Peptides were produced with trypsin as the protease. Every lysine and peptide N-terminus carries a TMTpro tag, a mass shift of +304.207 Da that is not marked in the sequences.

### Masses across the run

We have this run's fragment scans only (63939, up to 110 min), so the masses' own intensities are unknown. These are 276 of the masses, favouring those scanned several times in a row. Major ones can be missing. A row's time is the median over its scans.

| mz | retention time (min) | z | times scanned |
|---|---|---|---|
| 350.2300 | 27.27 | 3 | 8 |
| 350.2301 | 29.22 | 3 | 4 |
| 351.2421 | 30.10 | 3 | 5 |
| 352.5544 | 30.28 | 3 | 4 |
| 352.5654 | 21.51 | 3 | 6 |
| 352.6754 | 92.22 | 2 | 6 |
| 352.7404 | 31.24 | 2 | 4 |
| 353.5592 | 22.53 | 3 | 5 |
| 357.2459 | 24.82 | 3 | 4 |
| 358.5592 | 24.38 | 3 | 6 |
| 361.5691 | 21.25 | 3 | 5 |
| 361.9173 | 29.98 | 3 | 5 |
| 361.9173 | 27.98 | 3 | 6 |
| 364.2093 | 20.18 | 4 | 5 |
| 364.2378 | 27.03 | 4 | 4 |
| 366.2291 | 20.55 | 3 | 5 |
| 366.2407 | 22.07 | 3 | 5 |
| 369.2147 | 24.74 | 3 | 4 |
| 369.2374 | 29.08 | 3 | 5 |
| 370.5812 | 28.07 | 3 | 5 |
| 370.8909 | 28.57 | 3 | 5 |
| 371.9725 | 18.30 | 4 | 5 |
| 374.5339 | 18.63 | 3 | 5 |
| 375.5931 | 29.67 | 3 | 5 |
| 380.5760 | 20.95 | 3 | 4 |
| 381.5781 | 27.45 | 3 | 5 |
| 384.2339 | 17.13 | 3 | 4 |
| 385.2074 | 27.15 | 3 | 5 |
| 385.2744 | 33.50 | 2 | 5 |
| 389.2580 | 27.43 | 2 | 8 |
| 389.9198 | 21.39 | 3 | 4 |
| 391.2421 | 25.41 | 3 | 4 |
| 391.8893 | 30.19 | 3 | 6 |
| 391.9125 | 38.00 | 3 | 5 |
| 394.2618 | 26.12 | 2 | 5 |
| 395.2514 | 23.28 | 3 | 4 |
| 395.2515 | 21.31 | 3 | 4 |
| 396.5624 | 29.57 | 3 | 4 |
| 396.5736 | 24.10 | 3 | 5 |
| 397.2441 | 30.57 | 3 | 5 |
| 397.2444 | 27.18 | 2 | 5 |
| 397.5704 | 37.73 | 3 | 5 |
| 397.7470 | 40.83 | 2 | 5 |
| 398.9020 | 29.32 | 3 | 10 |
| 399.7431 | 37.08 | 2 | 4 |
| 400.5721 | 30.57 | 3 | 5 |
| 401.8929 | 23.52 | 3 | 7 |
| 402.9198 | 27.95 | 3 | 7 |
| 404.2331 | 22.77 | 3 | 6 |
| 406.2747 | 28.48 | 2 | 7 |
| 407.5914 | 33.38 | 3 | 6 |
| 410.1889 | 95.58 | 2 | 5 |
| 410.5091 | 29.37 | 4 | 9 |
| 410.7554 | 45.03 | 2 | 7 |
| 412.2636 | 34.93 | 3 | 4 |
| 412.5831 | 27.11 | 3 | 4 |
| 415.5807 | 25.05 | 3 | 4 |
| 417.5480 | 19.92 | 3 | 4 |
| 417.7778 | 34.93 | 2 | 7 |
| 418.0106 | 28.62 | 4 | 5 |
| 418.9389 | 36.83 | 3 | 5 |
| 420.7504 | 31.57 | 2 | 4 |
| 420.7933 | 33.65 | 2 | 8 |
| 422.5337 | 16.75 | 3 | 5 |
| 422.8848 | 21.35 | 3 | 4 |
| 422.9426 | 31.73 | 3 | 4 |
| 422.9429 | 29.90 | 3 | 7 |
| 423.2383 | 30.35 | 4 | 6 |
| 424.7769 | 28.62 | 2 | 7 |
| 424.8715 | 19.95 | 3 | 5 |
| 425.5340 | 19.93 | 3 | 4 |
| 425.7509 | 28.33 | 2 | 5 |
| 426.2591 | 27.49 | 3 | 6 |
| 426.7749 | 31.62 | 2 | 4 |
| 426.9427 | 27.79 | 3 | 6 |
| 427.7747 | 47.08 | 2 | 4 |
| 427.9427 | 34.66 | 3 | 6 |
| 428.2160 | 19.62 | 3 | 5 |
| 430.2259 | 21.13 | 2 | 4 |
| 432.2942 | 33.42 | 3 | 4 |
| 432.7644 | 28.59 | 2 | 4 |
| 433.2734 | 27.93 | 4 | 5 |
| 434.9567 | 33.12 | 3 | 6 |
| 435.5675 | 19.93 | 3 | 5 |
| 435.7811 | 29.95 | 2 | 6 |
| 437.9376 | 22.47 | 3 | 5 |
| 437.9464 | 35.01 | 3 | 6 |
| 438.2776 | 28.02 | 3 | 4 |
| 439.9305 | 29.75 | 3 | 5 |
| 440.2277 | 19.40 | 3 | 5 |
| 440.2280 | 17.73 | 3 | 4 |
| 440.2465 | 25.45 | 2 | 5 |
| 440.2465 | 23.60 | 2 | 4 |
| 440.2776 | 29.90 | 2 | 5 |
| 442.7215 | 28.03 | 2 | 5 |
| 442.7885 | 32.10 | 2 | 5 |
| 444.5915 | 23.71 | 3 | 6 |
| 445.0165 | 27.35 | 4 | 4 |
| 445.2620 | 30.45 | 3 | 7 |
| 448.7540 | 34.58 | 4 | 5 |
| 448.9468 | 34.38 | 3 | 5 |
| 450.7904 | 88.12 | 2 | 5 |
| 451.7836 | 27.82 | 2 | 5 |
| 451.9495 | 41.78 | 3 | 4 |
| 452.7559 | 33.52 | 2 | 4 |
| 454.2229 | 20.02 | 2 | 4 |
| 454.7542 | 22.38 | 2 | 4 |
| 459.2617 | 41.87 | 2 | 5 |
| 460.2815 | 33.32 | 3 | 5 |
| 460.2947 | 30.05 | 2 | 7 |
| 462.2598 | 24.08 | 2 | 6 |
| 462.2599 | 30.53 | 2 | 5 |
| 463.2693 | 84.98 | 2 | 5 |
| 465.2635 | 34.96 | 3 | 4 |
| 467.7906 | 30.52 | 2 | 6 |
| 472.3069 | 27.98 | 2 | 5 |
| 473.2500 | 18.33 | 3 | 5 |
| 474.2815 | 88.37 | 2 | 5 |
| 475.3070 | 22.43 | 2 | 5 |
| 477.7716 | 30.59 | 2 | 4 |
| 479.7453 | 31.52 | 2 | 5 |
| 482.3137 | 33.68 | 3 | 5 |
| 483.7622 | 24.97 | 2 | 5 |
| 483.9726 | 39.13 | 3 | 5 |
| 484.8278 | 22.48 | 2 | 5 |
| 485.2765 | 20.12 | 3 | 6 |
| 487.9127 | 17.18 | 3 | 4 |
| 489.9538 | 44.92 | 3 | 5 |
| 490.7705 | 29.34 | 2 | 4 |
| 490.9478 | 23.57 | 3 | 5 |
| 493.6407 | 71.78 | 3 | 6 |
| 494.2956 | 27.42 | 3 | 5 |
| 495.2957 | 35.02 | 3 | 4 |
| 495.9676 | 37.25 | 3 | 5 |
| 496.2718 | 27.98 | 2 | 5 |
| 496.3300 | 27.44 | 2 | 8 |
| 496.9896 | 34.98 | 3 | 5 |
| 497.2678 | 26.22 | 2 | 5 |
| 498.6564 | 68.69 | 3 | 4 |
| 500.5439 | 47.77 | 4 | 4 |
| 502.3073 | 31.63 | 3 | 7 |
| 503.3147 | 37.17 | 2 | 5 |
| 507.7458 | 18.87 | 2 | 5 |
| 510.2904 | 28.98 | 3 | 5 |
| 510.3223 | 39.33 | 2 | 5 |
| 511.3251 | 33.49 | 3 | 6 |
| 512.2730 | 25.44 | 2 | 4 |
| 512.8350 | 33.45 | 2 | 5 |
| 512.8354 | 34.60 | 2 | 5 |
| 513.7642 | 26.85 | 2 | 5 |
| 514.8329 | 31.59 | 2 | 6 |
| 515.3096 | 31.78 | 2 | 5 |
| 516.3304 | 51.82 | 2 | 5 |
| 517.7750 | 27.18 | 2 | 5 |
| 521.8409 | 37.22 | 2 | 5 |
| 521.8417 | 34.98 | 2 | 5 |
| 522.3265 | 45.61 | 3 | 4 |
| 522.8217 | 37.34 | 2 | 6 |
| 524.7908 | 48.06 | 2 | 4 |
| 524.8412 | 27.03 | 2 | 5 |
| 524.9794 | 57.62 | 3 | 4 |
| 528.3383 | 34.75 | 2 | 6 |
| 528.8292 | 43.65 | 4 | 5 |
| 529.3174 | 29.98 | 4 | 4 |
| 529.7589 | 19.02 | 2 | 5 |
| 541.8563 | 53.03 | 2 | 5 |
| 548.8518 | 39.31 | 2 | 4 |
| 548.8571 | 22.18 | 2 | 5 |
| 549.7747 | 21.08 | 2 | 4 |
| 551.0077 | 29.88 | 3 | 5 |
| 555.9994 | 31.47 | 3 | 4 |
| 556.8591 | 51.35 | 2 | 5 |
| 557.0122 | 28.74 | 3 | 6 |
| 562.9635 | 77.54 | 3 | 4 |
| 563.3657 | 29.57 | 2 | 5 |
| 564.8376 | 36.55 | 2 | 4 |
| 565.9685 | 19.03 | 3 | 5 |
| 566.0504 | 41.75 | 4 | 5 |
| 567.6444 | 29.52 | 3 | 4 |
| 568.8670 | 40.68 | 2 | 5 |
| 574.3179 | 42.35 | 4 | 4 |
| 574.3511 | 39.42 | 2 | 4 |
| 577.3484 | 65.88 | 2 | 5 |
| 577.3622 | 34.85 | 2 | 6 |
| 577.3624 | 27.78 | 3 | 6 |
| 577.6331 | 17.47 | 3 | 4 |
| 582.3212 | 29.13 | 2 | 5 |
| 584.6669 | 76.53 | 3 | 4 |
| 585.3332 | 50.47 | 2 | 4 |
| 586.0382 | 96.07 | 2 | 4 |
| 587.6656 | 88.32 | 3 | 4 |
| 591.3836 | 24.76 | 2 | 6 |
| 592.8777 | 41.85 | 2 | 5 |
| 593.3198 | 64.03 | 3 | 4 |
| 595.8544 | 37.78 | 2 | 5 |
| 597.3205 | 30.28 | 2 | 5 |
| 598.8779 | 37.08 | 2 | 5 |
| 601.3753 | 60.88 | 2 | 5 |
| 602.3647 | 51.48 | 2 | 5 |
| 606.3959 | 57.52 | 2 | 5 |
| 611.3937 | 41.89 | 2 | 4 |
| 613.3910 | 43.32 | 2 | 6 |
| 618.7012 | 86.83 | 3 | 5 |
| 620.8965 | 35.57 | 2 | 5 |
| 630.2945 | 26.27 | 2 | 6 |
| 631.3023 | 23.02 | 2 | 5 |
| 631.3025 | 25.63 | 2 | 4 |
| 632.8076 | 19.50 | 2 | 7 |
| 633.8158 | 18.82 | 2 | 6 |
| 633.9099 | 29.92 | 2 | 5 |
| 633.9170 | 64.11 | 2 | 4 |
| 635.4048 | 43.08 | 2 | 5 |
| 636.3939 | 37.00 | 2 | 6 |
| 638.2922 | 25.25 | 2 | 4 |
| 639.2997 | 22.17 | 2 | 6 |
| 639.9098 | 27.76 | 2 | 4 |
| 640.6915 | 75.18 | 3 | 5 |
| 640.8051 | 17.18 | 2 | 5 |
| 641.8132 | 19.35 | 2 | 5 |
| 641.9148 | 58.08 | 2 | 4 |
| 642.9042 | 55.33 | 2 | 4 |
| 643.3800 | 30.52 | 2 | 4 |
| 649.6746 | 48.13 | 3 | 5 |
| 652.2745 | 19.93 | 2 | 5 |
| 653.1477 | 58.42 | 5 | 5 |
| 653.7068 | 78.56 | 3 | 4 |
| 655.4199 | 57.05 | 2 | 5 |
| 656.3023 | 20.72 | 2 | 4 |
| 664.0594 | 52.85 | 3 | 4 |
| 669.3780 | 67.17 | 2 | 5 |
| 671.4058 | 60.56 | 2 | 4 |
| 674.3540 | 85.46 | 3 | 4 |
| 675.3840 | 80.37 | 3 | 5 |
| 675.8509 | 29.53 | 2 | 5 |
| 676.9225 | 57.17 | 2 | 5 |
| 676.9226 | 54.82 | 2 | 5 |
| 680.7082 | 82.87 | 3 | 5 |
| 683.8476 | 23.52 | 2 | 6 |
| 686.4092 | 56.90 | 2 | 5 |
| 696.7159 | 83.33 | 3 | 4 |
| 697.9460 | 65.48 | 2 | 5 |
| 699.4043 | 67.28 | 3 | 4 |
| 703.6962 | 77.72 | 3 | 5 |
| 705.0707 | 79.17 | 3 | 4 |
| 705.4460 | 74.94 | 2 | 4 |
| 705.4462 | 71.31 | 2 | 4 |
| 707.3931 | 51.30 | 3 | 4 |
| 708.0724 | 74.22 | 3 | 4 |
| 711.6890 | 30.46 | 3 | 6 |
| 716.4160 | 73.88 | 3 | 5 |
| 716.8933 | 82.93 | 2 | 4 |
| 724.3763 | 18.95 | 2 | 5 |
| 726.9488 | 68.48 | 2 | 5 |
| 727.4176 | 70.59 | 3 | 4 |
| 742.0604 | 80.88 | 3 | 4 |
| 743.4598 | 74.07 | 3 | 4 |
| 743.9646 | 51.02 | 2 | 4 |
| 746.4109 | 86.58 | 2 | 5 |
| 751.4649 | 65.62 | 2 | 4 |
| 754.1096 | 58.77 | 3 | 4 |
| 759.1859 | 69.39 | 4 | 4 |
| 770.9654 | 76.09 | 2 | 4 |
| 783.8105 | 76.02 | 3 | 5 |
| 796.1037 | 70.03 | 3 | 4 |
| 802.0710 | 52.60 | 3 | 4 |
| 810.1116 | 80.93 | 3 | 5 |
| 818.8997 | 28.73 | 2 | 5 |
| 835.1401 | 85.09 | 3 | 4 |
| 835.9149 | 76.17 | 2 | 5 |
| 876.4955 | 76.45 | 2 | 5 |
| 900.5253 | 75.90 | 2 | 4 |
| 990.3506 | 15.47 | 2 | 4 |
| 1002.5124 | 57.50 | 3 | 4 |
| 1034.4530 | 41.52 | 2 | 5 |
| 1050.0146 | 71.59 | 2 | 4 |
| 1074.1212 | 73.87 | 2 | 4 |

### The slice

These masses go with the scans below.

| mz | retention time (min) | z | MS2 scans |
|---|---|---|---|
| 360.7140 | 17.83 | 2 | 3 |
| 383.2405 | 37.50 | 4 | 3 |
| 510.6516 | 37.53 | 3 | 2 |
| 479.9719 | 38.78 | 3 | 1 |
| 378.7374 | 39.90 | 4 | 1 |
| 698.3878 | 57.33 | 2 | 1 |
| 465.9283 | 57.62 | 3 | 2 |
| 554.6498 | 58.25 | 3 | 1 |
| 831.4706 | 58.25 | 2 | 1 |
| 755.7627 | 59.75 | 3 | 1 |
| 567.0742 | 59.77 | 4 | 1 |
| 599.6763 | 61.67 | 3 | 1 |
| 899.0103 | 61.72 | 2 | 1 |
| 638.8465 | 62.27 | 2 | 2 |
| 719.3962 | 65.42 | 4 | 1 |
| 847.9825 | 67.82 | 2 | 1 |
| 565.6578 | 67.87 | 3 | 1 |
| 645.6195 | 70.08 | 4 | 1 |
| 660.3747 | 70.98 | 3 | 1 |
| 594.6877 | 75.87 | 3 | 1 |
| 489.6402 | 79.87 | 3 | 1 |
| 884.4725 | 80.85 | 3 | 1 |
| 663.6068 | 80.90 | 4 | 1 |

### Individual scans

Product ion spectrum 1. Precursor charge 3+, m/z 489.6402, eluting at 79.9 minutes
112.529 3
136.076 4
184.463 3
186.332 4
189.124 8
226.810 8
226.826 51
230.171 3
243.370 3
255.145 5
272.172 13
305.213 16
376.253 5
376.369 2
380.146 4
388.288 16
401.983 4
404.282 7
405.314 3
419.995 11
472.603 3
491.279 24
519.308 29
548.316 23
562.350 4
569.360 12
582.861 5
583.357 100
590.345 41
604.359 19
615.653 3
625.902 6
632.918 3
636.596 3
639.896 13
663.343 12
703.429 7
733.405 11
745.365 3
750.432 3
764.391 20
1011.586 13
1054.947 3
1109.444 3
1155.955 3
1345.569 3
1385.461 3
ID: ADLEKILG (99%)
Annotation: 189.124 (y2+), 305.213 (cleaved tag), 376.253 (b1+), 491.279 (b2+), 583.357 (b5++), 604.359 (b3+), 639.896 (b6++), 733.405 (b4+)
Likely co-fragmented peptide: VDAITDYLPR, charge 3, m/z 489.61; its peaks: 272.172 (y2+), 519.308 (b2+), 548.316 (y4+), 590.345 (b3+), 663.343 (y5+), 703.429 (b4+), 764.391 (y6+)

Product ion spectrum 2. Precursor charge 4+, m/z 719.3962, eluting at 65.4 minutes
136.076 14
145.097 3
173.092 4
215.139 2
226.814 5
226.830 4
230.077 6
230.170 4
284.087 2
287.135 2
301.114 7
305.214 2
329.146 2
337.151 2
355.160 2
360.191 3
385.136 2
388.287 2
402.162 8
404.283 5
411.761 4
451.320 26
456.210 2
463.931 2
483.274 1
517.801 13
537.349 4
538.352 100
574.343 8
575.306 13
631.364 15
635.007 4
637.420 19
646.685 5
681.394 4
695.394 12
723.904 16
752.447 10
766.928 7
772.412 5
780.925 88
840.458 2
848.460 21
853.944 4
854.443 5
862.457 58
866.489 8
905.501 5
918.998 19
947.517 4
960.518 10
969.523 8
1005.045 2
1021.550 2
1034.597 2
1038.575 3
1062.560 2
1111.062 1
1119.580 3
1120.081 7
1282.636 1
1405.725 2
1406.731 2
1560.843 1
ID: VVYRPDINQGNYLTANDVSK (99%)
Annotation: 136.076 (imm. Y), 145.097 (internal TA-CO), 173.092 (internal TA), 215.139 (internal LT), 230.077 (internal ND), 287.135 (internal TAN), 301.114 (internal AND), 305.214 (cleaved tag), 329.146 (internal NDV), 402.162 (internal TAND), 404.283 (b1+), 411.761 (b4++), 451.320 (y1+), 517.801 (b6++), 538.352 (y2+), 574.343 (b7++), 631.364 (b8++), 637.420 (y3+), 695.394 (b9++), 723.904 (b10++), 752.447 (y4+), 772.412 (b11-NH3++), 780.925 (b11++), 853.944 (b12-NH3++), 854.443 (b12-NH3++ iso1), 862.457 (b12++), 866.489 (y5+), 918.998 (b13++), 960.518 (b14-H2O++), 969.523 (b14++), 1005.045 (b15++), 1021.550 (y7-NH3+), 1034.597 (b6+), 1038.575 (y7+), 1111.062 (b17-NH3++), 1119.580 (b17++), 1120.081 (b17++ iso1), 1560.843 (b11+)

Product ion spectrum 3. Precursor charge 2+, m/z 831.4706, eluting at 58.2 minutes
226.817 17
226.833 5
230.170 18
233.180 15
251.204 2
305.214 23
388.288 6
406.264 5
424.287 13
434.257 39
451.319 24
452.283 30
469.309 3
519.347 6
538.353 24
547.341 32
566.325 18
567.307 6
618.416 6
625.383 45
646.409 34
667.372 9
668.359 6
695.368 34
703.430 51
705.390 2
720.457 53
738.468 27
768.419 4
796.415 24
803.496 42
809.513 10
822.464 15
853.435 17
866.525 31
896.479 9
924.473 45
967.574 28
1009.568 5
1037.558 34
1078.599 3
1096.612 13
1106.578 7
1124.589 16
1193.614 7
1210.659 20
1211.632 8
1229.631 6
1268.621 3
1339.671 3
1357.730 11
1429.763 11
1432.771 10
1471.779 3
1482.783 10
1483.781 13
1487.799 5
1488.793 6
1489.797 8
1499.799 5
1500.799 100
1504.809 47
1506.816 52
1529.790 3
ID: FNETGALSSK (99%)
Annotation: 305.214 (cleaved tag), 424.287 (a1+), 451.319 (y1+), 452.283 (b1+), 538.353 (y2+), 566.325 (b2+), 625.383 (y3+), 667.372 (a3+), 695.368 (b3+), 720.457 (y4-H2O+), 738.468 (y4+), 768.419 (a4+), 796.415 (b4+), 822.464 (p-H2O++), 853.435 (b5+), 866.525 (y6+), 896.479 (a6+), 924.473 (b6+), 967.574 (y7+), 1009.568 (a7+), 1037.558 (b7+), 1078.599 (y8-H2O+), 1096.612 (y8+), 1106.578 (b8-H2O+), 1124.589 (b8+), 1193.614 (b9-H2O+), 1210.659 (y9+), 1211.632 (b9+)

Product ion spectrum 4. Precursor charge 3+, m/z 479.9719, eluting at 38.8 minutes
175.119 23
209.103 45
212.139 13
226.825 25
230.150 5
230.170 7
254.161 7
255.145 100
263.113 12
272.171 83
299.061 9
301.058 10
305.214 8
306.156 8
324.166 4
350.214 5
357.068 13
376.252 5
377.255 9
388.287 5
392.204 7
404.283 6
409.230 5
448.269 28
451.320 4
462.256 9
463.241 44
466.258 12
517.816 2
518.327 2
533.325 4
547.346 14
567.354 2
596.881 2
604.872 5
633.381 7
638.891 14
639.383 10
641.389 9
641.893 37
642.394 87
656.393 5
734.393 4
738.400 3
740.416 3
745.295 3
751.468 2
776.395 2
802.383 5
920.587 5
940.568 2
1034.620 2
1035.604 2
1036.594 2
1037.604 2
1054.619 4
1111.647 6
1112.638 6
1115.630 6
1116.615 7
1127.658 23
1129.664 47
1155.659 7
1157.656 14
ID: VEQKVAR (65%)
Annotation: 175.119 (y1+), 305.214 (cleaved tag), 404.283 (b1+), 517.816 (y6++), 533.325 (b2+), 547.346 (b4++), 596.881 (b5++), 1034.620 (y6+)

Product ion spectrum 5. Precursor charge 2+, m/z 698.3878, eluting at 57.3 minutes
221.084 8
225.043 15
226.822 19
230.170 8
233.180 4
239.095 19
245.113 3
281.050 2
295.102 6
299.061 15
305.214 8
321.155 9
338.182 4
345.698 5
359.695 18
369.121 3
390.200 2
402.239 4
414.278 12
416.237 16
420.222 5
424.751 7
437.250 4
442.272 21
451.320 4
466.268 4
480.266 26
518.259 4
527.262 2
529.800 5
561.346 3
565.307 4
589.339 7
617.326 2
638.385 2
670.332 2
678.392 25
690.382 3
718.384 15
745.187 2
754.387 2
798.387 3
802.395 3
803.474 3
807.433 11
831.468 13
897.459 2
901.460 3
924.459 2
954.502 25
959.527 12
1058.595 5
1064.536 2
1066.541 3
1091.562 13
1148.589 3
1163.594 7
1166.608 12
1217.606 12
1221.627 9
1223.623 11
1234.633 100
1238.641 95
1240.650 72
ID: HFELQVYR (99%)
Annotation: 305.214 (cleaved tag), 321.155 (y2-NH3+), 338.182 (y2+), 390.200 (internal FEL), 414.278 (a1+), 416.237 (b4++), 420.222 (y3-NH3+), 437.250 (y3+), 442.272 (b1+), 480.266 (b5++), 518.259 (internal FELQ), 529.800 (b6++), 561.346 (a2+), 565.307 (y4+), 589.339 (b2+), 678.392 (y5+), 690.382 (a3+), 718.384 (b3+), 803.474 (a4+), 807.433 (y6+), 831.468 (b4+), 954.502 (y7+), 959.527 (b5+), 1058.595 (b6+)

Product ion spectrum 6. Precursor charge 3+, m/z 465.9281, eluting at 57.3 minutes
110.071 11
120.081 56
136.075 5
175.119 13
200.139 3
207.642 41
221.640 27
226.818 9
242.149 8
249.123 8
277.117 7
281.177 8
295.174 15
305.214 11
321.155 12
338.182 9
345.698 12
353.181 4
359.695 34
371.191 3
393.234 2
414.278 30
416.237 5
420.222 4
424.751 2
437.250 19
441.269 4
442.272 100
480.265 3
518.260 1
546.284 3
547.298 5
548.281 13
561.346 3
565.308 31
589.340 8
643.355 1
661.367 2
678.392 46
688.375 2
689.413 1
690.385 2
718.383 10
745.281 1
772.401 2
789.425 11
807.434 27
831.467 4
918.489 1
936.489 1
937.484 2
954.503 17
Same neutral mass as scan 5, in a different charge state and at about the same time. Recurring here: scan 5's b4++, b5++, y2+, y3+, y4+, y5+, y6+ and y7+.
ID: HFELQVYR (99%)
Annotation: 110.071 (imm. H), 120.081 (imm. F), 136.075 (imm. Y), 175.119 (y1+), 221.640 (b1++), 242.149 (internal LQ), 249.123 (internal FE-CO), 277.117 (internal FE), 295.174 (b2++), 305.214 (cleaved tag), 321.155 (y2-NH3+), 338.182 (y2+), 353.181 (internal ELQ-H2O), 359.695 (b3++), 371.191 (internal ELQ), 414.278 (a1+), 416.237 (b4++), 420.222 (y3-NH3+), 437.250 (y3+), 442.272 (b1+), 480.265 (b5++), 518.260 (internal FELQ), 547.298 (y4-H2O+), 548.281 (y4-NH3+), 561.346 (a2+), 565.308 (y4+), 589.340 (b2+), 661.367 (y5-NH3+), 678.392 (y5+), 690.385 (a3+), 718.383 (b3+), 789.425 (y6-H2O+), 807.434 (y6+), 831.467 (b4+), 936.489 (y7-H2O+), 937.484 (y7-NH3+), 954.503 (y7+)

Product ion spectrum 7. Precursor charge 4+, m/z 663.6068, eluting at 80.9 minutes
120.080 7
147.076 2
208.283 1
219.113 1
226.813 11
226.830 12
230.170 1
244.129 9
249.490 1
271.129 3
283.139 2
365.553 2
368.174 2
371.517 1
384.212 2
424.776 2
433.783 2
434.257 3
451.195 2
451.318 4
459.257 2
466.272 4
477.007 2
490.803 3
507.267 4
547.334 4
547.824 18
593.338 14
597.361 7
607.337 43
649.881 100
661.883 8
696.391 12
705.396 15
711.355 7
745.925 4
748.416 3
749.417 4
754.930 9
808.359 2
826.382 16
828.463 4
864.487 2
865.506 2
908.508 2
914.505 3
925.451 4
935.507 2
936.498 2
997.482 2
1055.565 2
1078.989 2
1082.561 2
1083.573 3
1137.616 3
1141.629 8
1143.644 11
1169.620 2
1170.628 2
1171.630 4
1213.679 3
ID: EKNNVESVFAVN[+0.9840]GFGFAGR (90%)
Annotation: 120.080 (imm. F), 424.776 (b2-H2O++), 433.783 (b2++), 434.257 (b1+), 490.803 (b3++), 507.267 (y5+), 547.824 (b4++), 597.361 (b5++), 661.883 (b6++), 696.391 (b7-H2O++), 705.396 (b7++), 711.355 (y7+), 745.925 (b8-H2O++), 754.930 (b8++), 826.382 (y8+), 828.463 (b9++), 925.451 (y9+)

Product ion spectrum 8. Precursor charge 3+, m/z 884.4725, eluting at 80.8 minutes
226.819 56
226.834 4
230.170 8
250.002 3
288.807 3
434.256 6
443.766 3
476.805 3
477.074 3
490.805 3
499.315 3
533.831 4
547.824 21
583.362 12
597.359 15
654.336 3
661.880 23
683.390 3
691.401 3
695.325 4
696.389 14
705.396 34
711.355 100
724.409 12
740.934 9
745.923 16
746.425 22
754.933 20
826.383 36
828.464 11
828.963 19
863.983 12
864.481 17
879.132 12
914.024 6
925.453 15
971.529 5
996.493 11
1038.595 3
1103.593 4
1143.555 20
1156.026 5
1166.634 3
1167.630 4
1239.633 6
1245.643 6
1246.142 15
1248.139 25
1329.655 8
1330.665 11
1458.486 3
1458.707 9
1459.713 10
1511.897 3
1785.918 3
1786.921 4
The same neutral mass as scan 7, at another charge and at about the same time. The peaks in common include that scan's b5++, b6++, b7++, b8++, b9++, y7+, y8+ and y9+.
ID: EKNNVESVFAVN[+0.9840]GFGFAGR (99%)
Annotation: 434.256 (b1+), 490.805 (b3++), 547.824 (b4++), 597.359 (b5++), 654.336 (y6+), 661.880 (b6++), 696.389 (b7-H2O++), 705.396 (b7++), 711.355 (y7+), 745.923 (b8-H2O++), 746.425 (b8-H2O++ iso1), 754.933 (b8++), 826.383 (y8+), 828.464 (b9++), 828.963 (b9++ iso1), 863.983 (b10++), 864.481 (b10++ iso1), 925.453 (y9+), 996.493 (y10+), 1143.555 (y11+), 1329.655 (y13+), 1330.665 (y13+ iso1), 1458.707 (y14+), 1459.713 (y14+ iso1)

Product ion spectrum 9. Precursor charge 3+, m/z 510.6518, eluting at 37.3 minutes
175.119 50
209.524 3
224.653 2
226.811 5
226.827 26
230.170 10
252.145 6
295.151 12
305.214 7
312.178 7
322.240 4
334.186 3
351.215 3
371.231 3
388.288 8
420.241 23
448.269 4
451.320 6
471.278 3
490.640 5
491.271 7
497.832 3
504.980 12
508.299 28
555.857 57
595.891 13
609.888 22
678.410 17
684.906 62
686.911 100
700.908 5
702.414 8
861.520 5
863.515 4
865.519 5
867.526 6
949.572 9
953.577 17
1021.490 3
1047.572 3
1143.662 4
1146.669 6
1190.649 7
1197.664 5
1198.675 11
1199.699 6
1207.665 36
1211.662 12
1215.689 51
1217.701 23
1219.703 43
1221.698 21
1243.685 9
ID: DGLKPVHR (95%)
Annotation: 175.119 (y1+), 295.151 (y2-NH3+), 305.214 (cleaved tag), 312.178 (y2+), 334.186 (internal PVH), 420.241 (b1+), 491.271 (y4-NH3+), 504.980 (p-NH3+++), 508.299 (y4+), 555.857 (y7++), 609.888 (b6++)

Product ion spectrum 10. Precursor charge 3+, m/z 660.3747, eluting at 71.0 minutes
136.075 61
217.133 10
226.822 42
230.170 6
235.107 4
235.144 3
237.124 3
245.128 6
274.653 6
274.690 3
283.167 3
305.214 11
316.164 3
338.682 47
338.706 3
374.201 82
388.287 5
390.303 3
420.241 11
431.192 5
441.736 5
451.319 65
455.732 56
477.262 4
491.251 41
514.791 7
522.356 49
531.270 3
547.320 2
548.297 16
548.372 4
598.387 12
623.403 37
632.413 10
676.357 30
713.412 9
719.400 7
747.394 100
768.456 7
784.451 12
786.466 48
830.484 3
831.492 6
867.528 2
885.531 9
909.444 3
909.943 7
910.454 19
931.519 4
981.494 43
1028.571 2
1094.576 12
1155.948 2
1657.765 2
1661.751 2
ID: N[+0.9840]GAQAYALVYTAK (99%)
Annotation: 136.075 (imm. Y), 235.107 (internal AY), 305.214 (cleaved tag), 420.241 (b1+), 451.319 (y1+), 477.262 (b2+), 522.356 (y2+), 531.270 (b3-NH3+), 548.297 (b3+), 623.403 (y3+), 676.357 (b4+), 719.400 (a5+), 747.394 (b5+), 768.456 (y4-H2O+), 786.466 (y4+), 867.528 (y5-H2O+), 885.531 (y5+), 910.454 (b6+), 981.494 (b7+), 1094.576 (b8+)

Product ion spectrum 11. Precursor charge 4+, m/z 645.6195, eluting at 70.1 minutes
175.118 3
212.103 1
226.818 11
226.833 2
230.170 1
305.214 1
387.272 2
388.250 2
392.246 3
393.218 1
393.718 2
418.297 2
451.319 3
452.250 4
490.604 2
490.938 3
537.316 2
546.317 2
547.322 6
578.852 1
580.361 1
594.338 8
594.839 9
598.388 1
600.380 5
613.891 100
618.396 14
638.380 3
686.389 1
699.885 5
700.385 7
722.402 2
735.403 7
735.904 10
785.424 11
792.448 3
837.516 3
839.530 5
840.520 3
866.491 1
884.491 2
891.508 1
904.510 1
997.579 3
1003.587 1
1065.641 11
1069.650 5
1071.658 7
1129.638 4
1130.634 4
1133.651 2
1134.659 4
ID: ARLEEGLNPNAILVPQQGVTR (85%)
Annotation: 175.118 (y1+), 305.214 (cleaved tag), 393.218 (y7++), 537.316 (b7++), 547.322 (y10-NH3++), 594.338 (b8++), 594.839 (b8++ iso1), 699.885 (b10++), 700.385 (b10++ iso1), 735.403 (b11++), 735.904 (b11++ iso1), 785.424 (y7+), 884.491 (y8+), 997.579 (y9+)

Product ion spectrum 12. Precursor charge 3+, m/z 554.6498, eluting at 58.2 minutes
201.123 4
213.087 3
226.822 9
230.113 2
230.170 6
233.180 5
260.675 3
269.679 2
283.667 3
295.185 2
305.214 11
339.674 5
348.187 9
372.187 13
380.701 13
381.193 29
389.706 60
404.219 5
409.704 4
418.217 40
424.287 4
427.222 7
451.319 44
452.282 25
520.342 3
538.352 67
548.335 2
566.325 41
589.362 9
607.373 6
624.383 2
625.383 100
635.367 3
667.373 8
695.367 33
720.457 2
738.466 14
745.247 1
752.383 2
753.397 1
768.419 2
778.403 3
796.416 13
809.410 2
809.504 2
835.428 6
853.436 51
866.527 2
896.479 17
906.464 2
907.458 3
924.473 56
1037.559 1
The same neutral mass as scan 3, at another charge and at about the same time. Shared peaks include scan 3's b5+, b6+, b7+, y1+, y2+, y3+, y4+ and y6+.
ID: FNETGALSSK (99%)
Annotation: 201.123 (internal LS), 230.113 (internal TGA), 260.675 (y2-H2O++), 269.679 (y2++), 305.214 (cleaved tag), 424.287 (a1+), 451.319 (y1+), 452.282 (b1+), 520.342 (y2-H2O+), 538.352 (y2+), 566.325 (b2+), 607.373 (y3-H2O+), 625.383 (y3+), 667.373 (a3+), 695.367 (b3+), 720.457 (y4-H2O+), 738.466 (y4+), 768.419 (a4+), 778.403 (b4-H2O+), 796.416 (b4+), 809.504 (y5+), 835.428 (b5-H2O+), 853.436 (b5+), 866.527 (y6+), 896.479 (a6+), 906.464 (b6-H2O+), 924.473 (b6+), 1037.559 (b7+)

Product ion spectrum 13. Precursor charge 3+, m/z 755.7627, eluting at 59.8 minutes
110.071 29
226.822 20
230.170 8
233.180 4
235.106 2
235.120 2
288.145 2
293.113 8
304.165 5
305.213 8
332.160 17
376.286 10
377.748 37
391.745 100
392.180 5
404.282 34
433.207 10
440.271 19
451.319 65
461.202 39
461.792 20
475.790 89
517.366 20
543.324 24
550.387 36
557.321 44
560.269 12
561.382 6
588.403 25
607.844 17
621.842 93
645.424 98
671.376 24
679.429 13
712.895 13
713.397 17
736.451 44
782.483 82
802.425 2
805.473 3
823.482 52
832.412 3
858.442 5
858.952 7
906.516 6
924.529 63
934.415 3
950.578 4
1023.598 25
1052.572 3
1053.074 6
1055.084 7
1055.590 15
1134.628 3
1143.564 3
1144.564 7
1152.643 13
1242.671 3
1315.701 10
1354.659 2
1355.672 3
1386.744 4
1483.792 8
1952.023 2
ID: VLAGHPAYEVTSGEVK (99%)
Annotation: 110.071 (imm. H), 235.106 (internal AY), 235.120 (internal HP), 293.113 (internal YE), 305.213 (cleaved tag), 332.160 (internal PAY), 376.286 (a1+), 391.745 (b5++), 392.180 (internal YEV), 404.282 (b1+), 440.271 (b6++), 451.319 (y1+), 461.202 (internal PAYE), 475.790 (b7++), 517.366 (b2+), 550.387 (y2+), 557.321 (b8++), 560.269 (internal PAYEV), 588.403 (b3+), 621.842 (b9++), 645.424 (b4+), 671.376 (b10++), 679.429 (y3+), 712.895 (b11-H2O++), 713.397 (b11-H2O++ iso1), 736.451 (y4+), 782.483 (b5+), 805.473 (y5-H2O+), 823.482 (y5+), 858.442 (b14++), 906.516 (y6-H2O+), 924.529 (y6+), 950.578 (b7+), 1023.598 (y7+), 1134.628 (y8-H2O+), 1152.643 (y8+), 1242.671 (b9+), 1315.701 (y9+), 1386.744 (y10+), 1483.792 (y11+)

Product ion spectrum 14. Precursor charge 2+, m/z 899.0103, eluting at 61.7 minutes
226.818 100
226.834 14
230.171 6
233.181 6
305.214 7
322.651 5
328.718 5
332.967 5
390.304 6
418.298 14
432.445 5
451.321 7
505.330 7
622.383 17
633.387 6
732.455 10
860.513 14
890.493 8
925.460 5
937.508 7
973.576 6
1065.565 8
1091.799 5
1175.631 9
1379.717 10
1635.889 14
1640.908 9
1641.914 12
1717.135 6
ID: ISQVQWEGNK (99%)
Annotation: 305.214 (cleaved tag), 390.304 (a1+), 418.298 (b1+), 451.321 (y1+), 505.330 (b2+), 622.383 (y3+), 633.387 (b3+), 732.455 (b4+), 860.513 (b5+), 890.493 (p-NH3++), 937.508 (y5+), 1065.565 (y6+), 1175.631 (b7+), 1379.717 (y9+)

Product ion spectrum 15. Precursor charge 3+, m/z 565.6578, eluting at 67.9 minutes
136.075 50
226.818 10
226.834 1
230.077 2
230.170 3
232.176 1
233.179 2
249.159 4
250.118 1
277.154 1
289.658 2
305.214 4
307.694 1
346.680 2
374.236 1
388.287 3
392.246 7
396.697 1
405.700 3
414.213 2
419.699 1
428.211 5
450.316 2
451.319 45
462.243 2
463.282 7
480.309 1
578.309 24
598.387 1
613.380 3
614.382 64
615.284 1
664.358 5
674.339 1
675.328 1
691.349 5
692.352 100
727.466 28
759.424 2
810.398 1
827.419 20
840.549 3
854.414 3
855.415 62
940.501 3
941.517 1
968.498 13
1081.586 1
ID: SADNYLLYK (99%)
Annotation: 136.075 (imm. Y), 230.077 (internal DN), 249.159 (internal YL-CO), 277.154 (internal YL), 305.214 (cleaved tag), 307.694 (y2++), 392.246 (b1+), 451.319 (y1+), 463.282 (b2+), 578.309 (b3+), 614.382 (y2+), 664.358 (a4+), 674.339 (b4-H2O+), 675.328 (b4-NH3+), 692.352 (b4+), 727.466 (y3+), 827.419 (a5+), 840.549 (y4+), 855.415 (b5+), 940.501 (a6+), 968.498 (b6+), 1081.586 (b7+)

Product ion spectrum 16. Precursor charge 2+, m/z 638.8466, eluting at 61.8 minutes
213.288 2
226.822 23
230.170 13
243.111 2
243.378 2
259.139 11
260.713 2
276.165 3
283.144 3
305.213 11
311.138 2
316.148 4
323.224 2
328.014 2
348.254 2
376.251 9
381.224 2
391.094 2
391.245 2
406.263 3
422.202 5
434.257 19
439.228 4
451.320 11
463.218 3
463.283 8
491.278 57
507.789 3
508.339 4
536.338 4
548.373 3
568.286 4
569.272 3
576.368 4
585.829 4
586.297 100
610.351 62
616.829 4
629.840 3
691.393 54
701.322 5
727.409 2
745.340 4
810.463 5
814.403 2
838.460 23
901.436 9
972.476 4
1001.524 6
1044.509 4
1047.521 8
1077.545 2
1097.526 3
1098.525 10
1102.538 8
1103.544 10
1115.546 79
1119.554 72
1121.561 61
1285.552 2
ID: ASLDFYTR (99%)
Annotation: 259.139 (y2-NH3+), 276.165 (y2+), 305.213 (cleaved tag), 316.148 (internal SLD), 348.254 (a1+), 376.251 (b1+), 422.202 (y3-NH3+), 439.228 (y3+), 463.218 (internal SLDF), 463.283 (b2+), 548.373 (a3+), 568.286 (y4-H2O+), 569.272 (y4-NH3+), 576.368 (b3+), 586.297 (y4+), 629.840 (p-H2O++), 691.393 (b4+), 701.322 (y5+), 810.463 (a5+), 814.403 (y6+), 838.460 (b5+), 901.436 (y7+), 1001.524 (b6+)

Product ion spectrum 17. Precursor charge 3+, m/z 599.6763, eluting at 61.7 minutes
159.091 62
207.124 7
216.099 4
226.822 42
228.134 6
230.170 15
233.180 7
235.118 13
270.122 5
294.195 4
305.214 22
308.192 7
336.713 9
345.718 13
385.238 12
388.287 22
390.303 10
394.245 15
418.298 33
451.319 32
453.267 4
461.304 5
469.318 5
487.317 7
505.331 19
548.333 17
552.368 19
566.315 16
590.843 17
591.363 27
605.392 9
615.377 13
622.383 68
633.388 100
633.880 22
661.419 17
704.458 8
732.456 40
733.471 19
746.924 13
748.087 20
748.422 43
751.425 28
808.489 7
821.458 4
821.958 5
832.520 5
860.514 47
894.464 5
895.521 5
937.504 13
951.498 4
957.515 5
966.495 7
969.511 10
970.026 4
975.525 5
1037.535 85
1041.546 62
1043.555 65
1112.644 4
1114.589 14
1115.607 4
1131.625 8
Same neutral mass as scan 14, in a different charge state and at about the same time. Shared peaks include that scan's b1+, b2+, b3+, b4+, b5+, y1+, y3+ and y5+.
ID: ISQVQWEGNK (99%)
Annotation: 159.091 (imm. W), 216.099 (internal SQ), 228.134 (internal QV), 305.214 (cleaved tag), 390.303 (a1+), 418.298 (b1+), 451.319 (y1+), 487.317 (b2-H2O+), 505.331 (b2+), 548.333 (y2-NH3+), 605.392 (a3+), 615.377 (b3-H2O+), 622.383 (y3+), 633.388 (b3+), 704.458 (a4+), 732.456 (b4+), 751.425 (y4+), 832.520 (a5+), 860.514 (b5+), 937.504 (y5+)

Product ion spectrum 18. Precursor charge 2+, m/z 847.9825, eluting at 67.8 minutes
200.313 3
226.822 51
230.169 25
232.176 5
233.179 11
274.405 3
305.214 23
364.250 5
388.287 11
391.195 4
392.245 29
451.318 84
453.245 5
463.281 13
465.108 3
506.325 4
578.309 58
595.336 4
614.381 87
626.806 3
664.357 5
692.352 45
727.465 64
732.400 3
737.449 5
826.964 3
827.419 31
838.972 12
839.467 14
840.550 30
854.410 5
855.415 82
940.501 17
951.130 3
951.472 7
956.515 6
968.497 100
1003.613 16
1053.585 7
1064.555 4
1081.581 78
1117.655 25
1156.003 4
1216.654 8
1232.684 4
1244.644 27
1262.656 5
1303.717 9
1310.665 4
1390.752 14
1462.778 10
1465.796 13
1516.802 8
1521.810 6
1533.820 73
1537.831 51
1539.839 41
The same neutral mass as scan 15, at another charge and at about the same time. Recurring here: scan 15's b4+, b5+, b6+, b7+, y1+, y2+, y3+ and y4+.
ID: SADNYLLYK (99%)
Annotation: 305.214 (cleaved tag), 364.250 (a1+), 391.195 (internal NYL), 392.245 (b1+), 451.318 (y1+), 463.281 (b2+), 578.309 (b3+), 614.381 (y2+), 664.357 (a4+), 692.352 (b4+), 727.465 (y3+), 827.419 (a5+), 838.972 (p-H2O++), 839.467 (p-NH3++), 840.550 (y4+), 855.415 (b5+), 940.501 (a6+), 951.472 (b6-NH3+), 968.497 (b6+), 1003.613 (y5+), 1053.585 (a7+), 1064.555 (b7-NH3+), 1081.581 (b7+), 1117.655 (y6+), 1216.654 (a8+), 1232.684 (y7+), 1244.644 (b8+), 1303.717 (y8+)

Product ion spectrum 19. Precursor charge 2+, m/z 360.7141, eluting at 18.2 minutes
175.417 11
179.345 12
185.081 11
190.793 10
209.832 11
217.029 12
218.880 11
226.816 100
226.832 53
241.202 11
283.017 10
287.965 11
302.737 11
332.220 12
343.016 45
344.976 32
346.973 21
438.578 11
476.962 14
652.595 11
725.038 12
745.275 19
ID: unidentified

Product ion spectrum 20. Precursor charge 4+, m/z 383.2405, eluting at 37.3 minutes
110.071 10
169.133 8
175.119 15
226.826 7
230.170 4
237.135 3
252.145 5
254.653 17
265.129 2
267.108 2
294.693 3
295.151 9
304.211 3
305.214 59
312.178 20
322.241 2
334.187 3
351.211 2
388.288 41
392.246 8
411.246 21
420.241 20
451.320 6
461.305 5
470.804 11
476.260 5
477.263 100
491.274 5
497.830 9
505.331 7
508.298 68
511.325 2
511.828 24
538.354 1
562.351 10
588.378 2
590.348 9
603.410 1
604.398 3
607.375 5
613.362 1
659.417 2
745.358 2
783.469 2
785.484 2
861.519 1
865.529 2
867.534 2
The same neutral mass as scan 9, at another charge and at about the same time. Recurring here: scan 9's b1+, y1+, y2+ and y4+.
ID: DGLKPVHR (99%)
Annotation: 110.071 (imm. H), 175.119 (y1+), 237.135 (internal VH), 254.653 (y4++), 295.151 (y2-NH3+), 305.214 (cleaved tag), 312.178 (y2+), 334.187 (internal PVH), 392.246 (a1+), 411.246 (y3+), 420.241 (b1+), 470.804 (y5++), 477.263 (b2+), 491.274 (y4-NH3+), 508.298 (y4+), 511.828 (b4++), 562.351 (a3+), 590.348 (b3+), 603.410 (internal GLK)

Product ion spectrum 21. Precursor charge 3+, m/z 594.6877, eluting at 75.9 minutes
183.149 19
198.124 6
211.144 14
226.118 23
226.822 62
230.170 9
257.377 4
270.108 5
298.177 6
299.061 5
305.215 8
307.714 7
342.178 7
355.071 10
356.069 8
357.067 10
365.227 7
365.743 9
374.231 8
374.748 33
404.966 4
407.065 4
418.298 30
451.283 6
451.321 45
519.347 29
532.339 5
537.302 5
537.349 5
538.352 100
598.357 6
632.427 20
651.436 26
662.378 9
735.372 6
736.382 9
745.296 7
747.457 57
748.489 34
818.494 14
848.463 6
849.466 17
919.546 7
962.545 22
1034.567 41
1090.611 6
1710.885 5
ID: LTLDATDPLSK (99%)
Annotation: 183.149 (internal PL-CO), 211.144 (internal PL), 298.177 (internal PLS), 305.215 (cleaved tag), 365.743 (y4-H2O++), 374.748 (y4++), 418.298 (b1+), 451.321 (y1+), 519.347 (b2+), 538.352 (y2+), 632.427 (b3+), 651.436 (y3+), 747.457 (b4+), 748.489 (y4+), 818.494 (b5+), 919.546 (b6+), 1034.567 (b7+)

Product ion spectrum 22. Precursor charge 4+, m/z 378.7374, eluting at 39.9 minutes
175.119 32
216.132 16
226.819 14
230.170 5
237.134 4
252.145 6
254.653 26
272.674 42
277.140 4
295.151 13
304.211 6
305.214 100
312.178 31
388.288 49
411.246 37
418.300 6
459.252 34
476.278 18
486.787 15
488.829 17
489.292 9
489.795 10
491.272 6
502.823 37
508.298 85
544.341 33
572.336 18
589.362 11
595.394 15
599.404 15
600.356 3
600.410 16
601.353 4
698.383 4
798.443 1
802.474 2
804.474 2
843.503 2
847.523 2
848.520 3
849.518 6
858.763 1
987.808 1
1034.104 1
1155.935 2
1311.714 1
Against scan 20, this peptide measures about 18.01 Da lighter. Shared peaks include scan 20's y1+, y2+, y3+, y4+ and y4++. Moved by the same mass, divided by the ion's charge: scan 20's b2+ to 459.252, b3+ to 572.336, b4++ to 502.823.
ID: D[-18.0106]GLKPVHR (90%)
Annotation: 175.119 (y1+), 237.134 (internal VH), 254.653 (y4++), 295.151 (y2-NH3+), 305.214 (cleaved tag), 312.178 (y2+), 411.246 (y3+), 459.252 (b2+), 491.272 (y4-NH3+), 502.823 (b4++), 508.298 (y4+), 544.341 (a3+), 572.336 (b3+)

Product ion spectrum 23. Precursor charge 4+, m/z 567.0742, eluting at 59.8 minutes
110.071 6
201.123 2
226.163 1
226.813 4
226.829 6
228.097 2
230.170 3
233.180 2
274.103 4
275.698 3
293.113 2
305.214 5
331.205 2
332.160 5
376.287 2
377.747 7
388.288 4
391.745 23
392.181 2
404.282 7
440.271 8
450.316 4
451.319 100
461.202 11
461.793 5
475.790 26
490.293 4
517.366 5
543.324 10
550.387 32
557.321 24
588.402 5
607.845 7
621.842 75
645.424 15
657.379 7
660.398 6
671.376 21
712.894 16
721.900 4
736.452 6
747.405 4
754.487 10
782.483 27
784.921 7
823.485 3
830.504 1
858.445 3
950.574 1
Same neutral mass as scan 13, in a different charge state and at about the same time. Recurring here: that scan's b8++, b9++, b10++, b14++, y1+, y2+, y4+ and y5+.
ID: VLAGHPAYEVTSGEVK (99%)
Annotation: 110.071 (imm. H), 201.123 (internal VT), 226.163 (y1++), 274.103 (internal SGE), 275.698 (y2++), 293.113 (internal YE), 305.214 (cleaved tag), 332.160 (internal PAY), 376.287 (a1+), 391.745 (b5++), 392.181 (internal YEV), 404.282 (b1+), 440.271 (b6++), 451.319 (y1+), 461.202 (internal PAYE), 475.790 (b7++), 517.366 (b2+), 550.387 (y2+), 557.321 (b8++), 588.402 (b3+), 621.842 (b9++), 645.424 (b4+), 671.376 (b10++), 712.894 (b11-H2O++), 721.900 (b11++), 736.452 (y4+), 754.487 (a5+), 782.483 (b5+), 784.921 (b13-H2O++), 823.485 (y5+), 858.445 (b14++), 950.574 (b7+)

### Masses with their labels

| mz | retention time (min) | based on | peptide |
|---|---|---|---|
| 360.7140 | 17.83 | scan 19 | unassigned |
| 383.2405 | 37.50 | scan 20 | DGLKPVHR |
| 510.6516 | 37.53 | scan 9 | DGLKPVHR |
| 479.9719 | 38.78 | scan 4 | VEQKVAR (uncertain) |
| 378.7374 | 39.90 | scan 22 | D[-18.0106]GLKPVHR |
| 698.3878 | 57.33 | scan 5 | HFELQVYR |
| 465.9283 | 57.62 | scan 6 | HFELQVYR |
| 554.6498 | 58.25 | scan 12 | FNETGALSSK |
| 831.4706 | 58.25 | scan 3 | FNETGALSSK |
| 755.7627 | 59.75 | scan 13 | VLAGHPAYEVTSGEVK |
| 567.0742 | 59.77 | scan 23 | VLAGHPAYEVTSGEVK |
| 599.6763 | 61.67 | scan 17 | ISQVQWEGNK |
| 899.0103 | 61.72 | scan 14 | ISQVQWEGNK |
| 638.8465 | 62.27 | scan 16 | ASLDFYTR |
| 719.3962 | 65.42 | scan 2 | VVYRPDINQGNYLTANDVSK |
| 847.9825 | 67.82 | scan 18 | SADNYLLYK |
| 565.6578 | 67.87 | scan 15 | SADNYLLYK |
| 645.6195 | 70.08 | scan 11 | ARLEEGLNPNAILVPQQGVTR |
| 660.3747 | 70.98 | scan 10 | N[+0.9840]GAQAYALVYTAK |
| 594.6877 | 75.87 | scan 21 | LTLDATDPLSK |
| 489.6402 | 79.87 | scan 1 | ADLEKILG |
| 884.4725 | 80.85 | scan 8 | EKNNVESVFAVN[+0.9840]GFGFAGR |
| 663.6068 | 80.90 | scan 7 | EKNNVESVFAVN[+0.9840]GFGFAGR |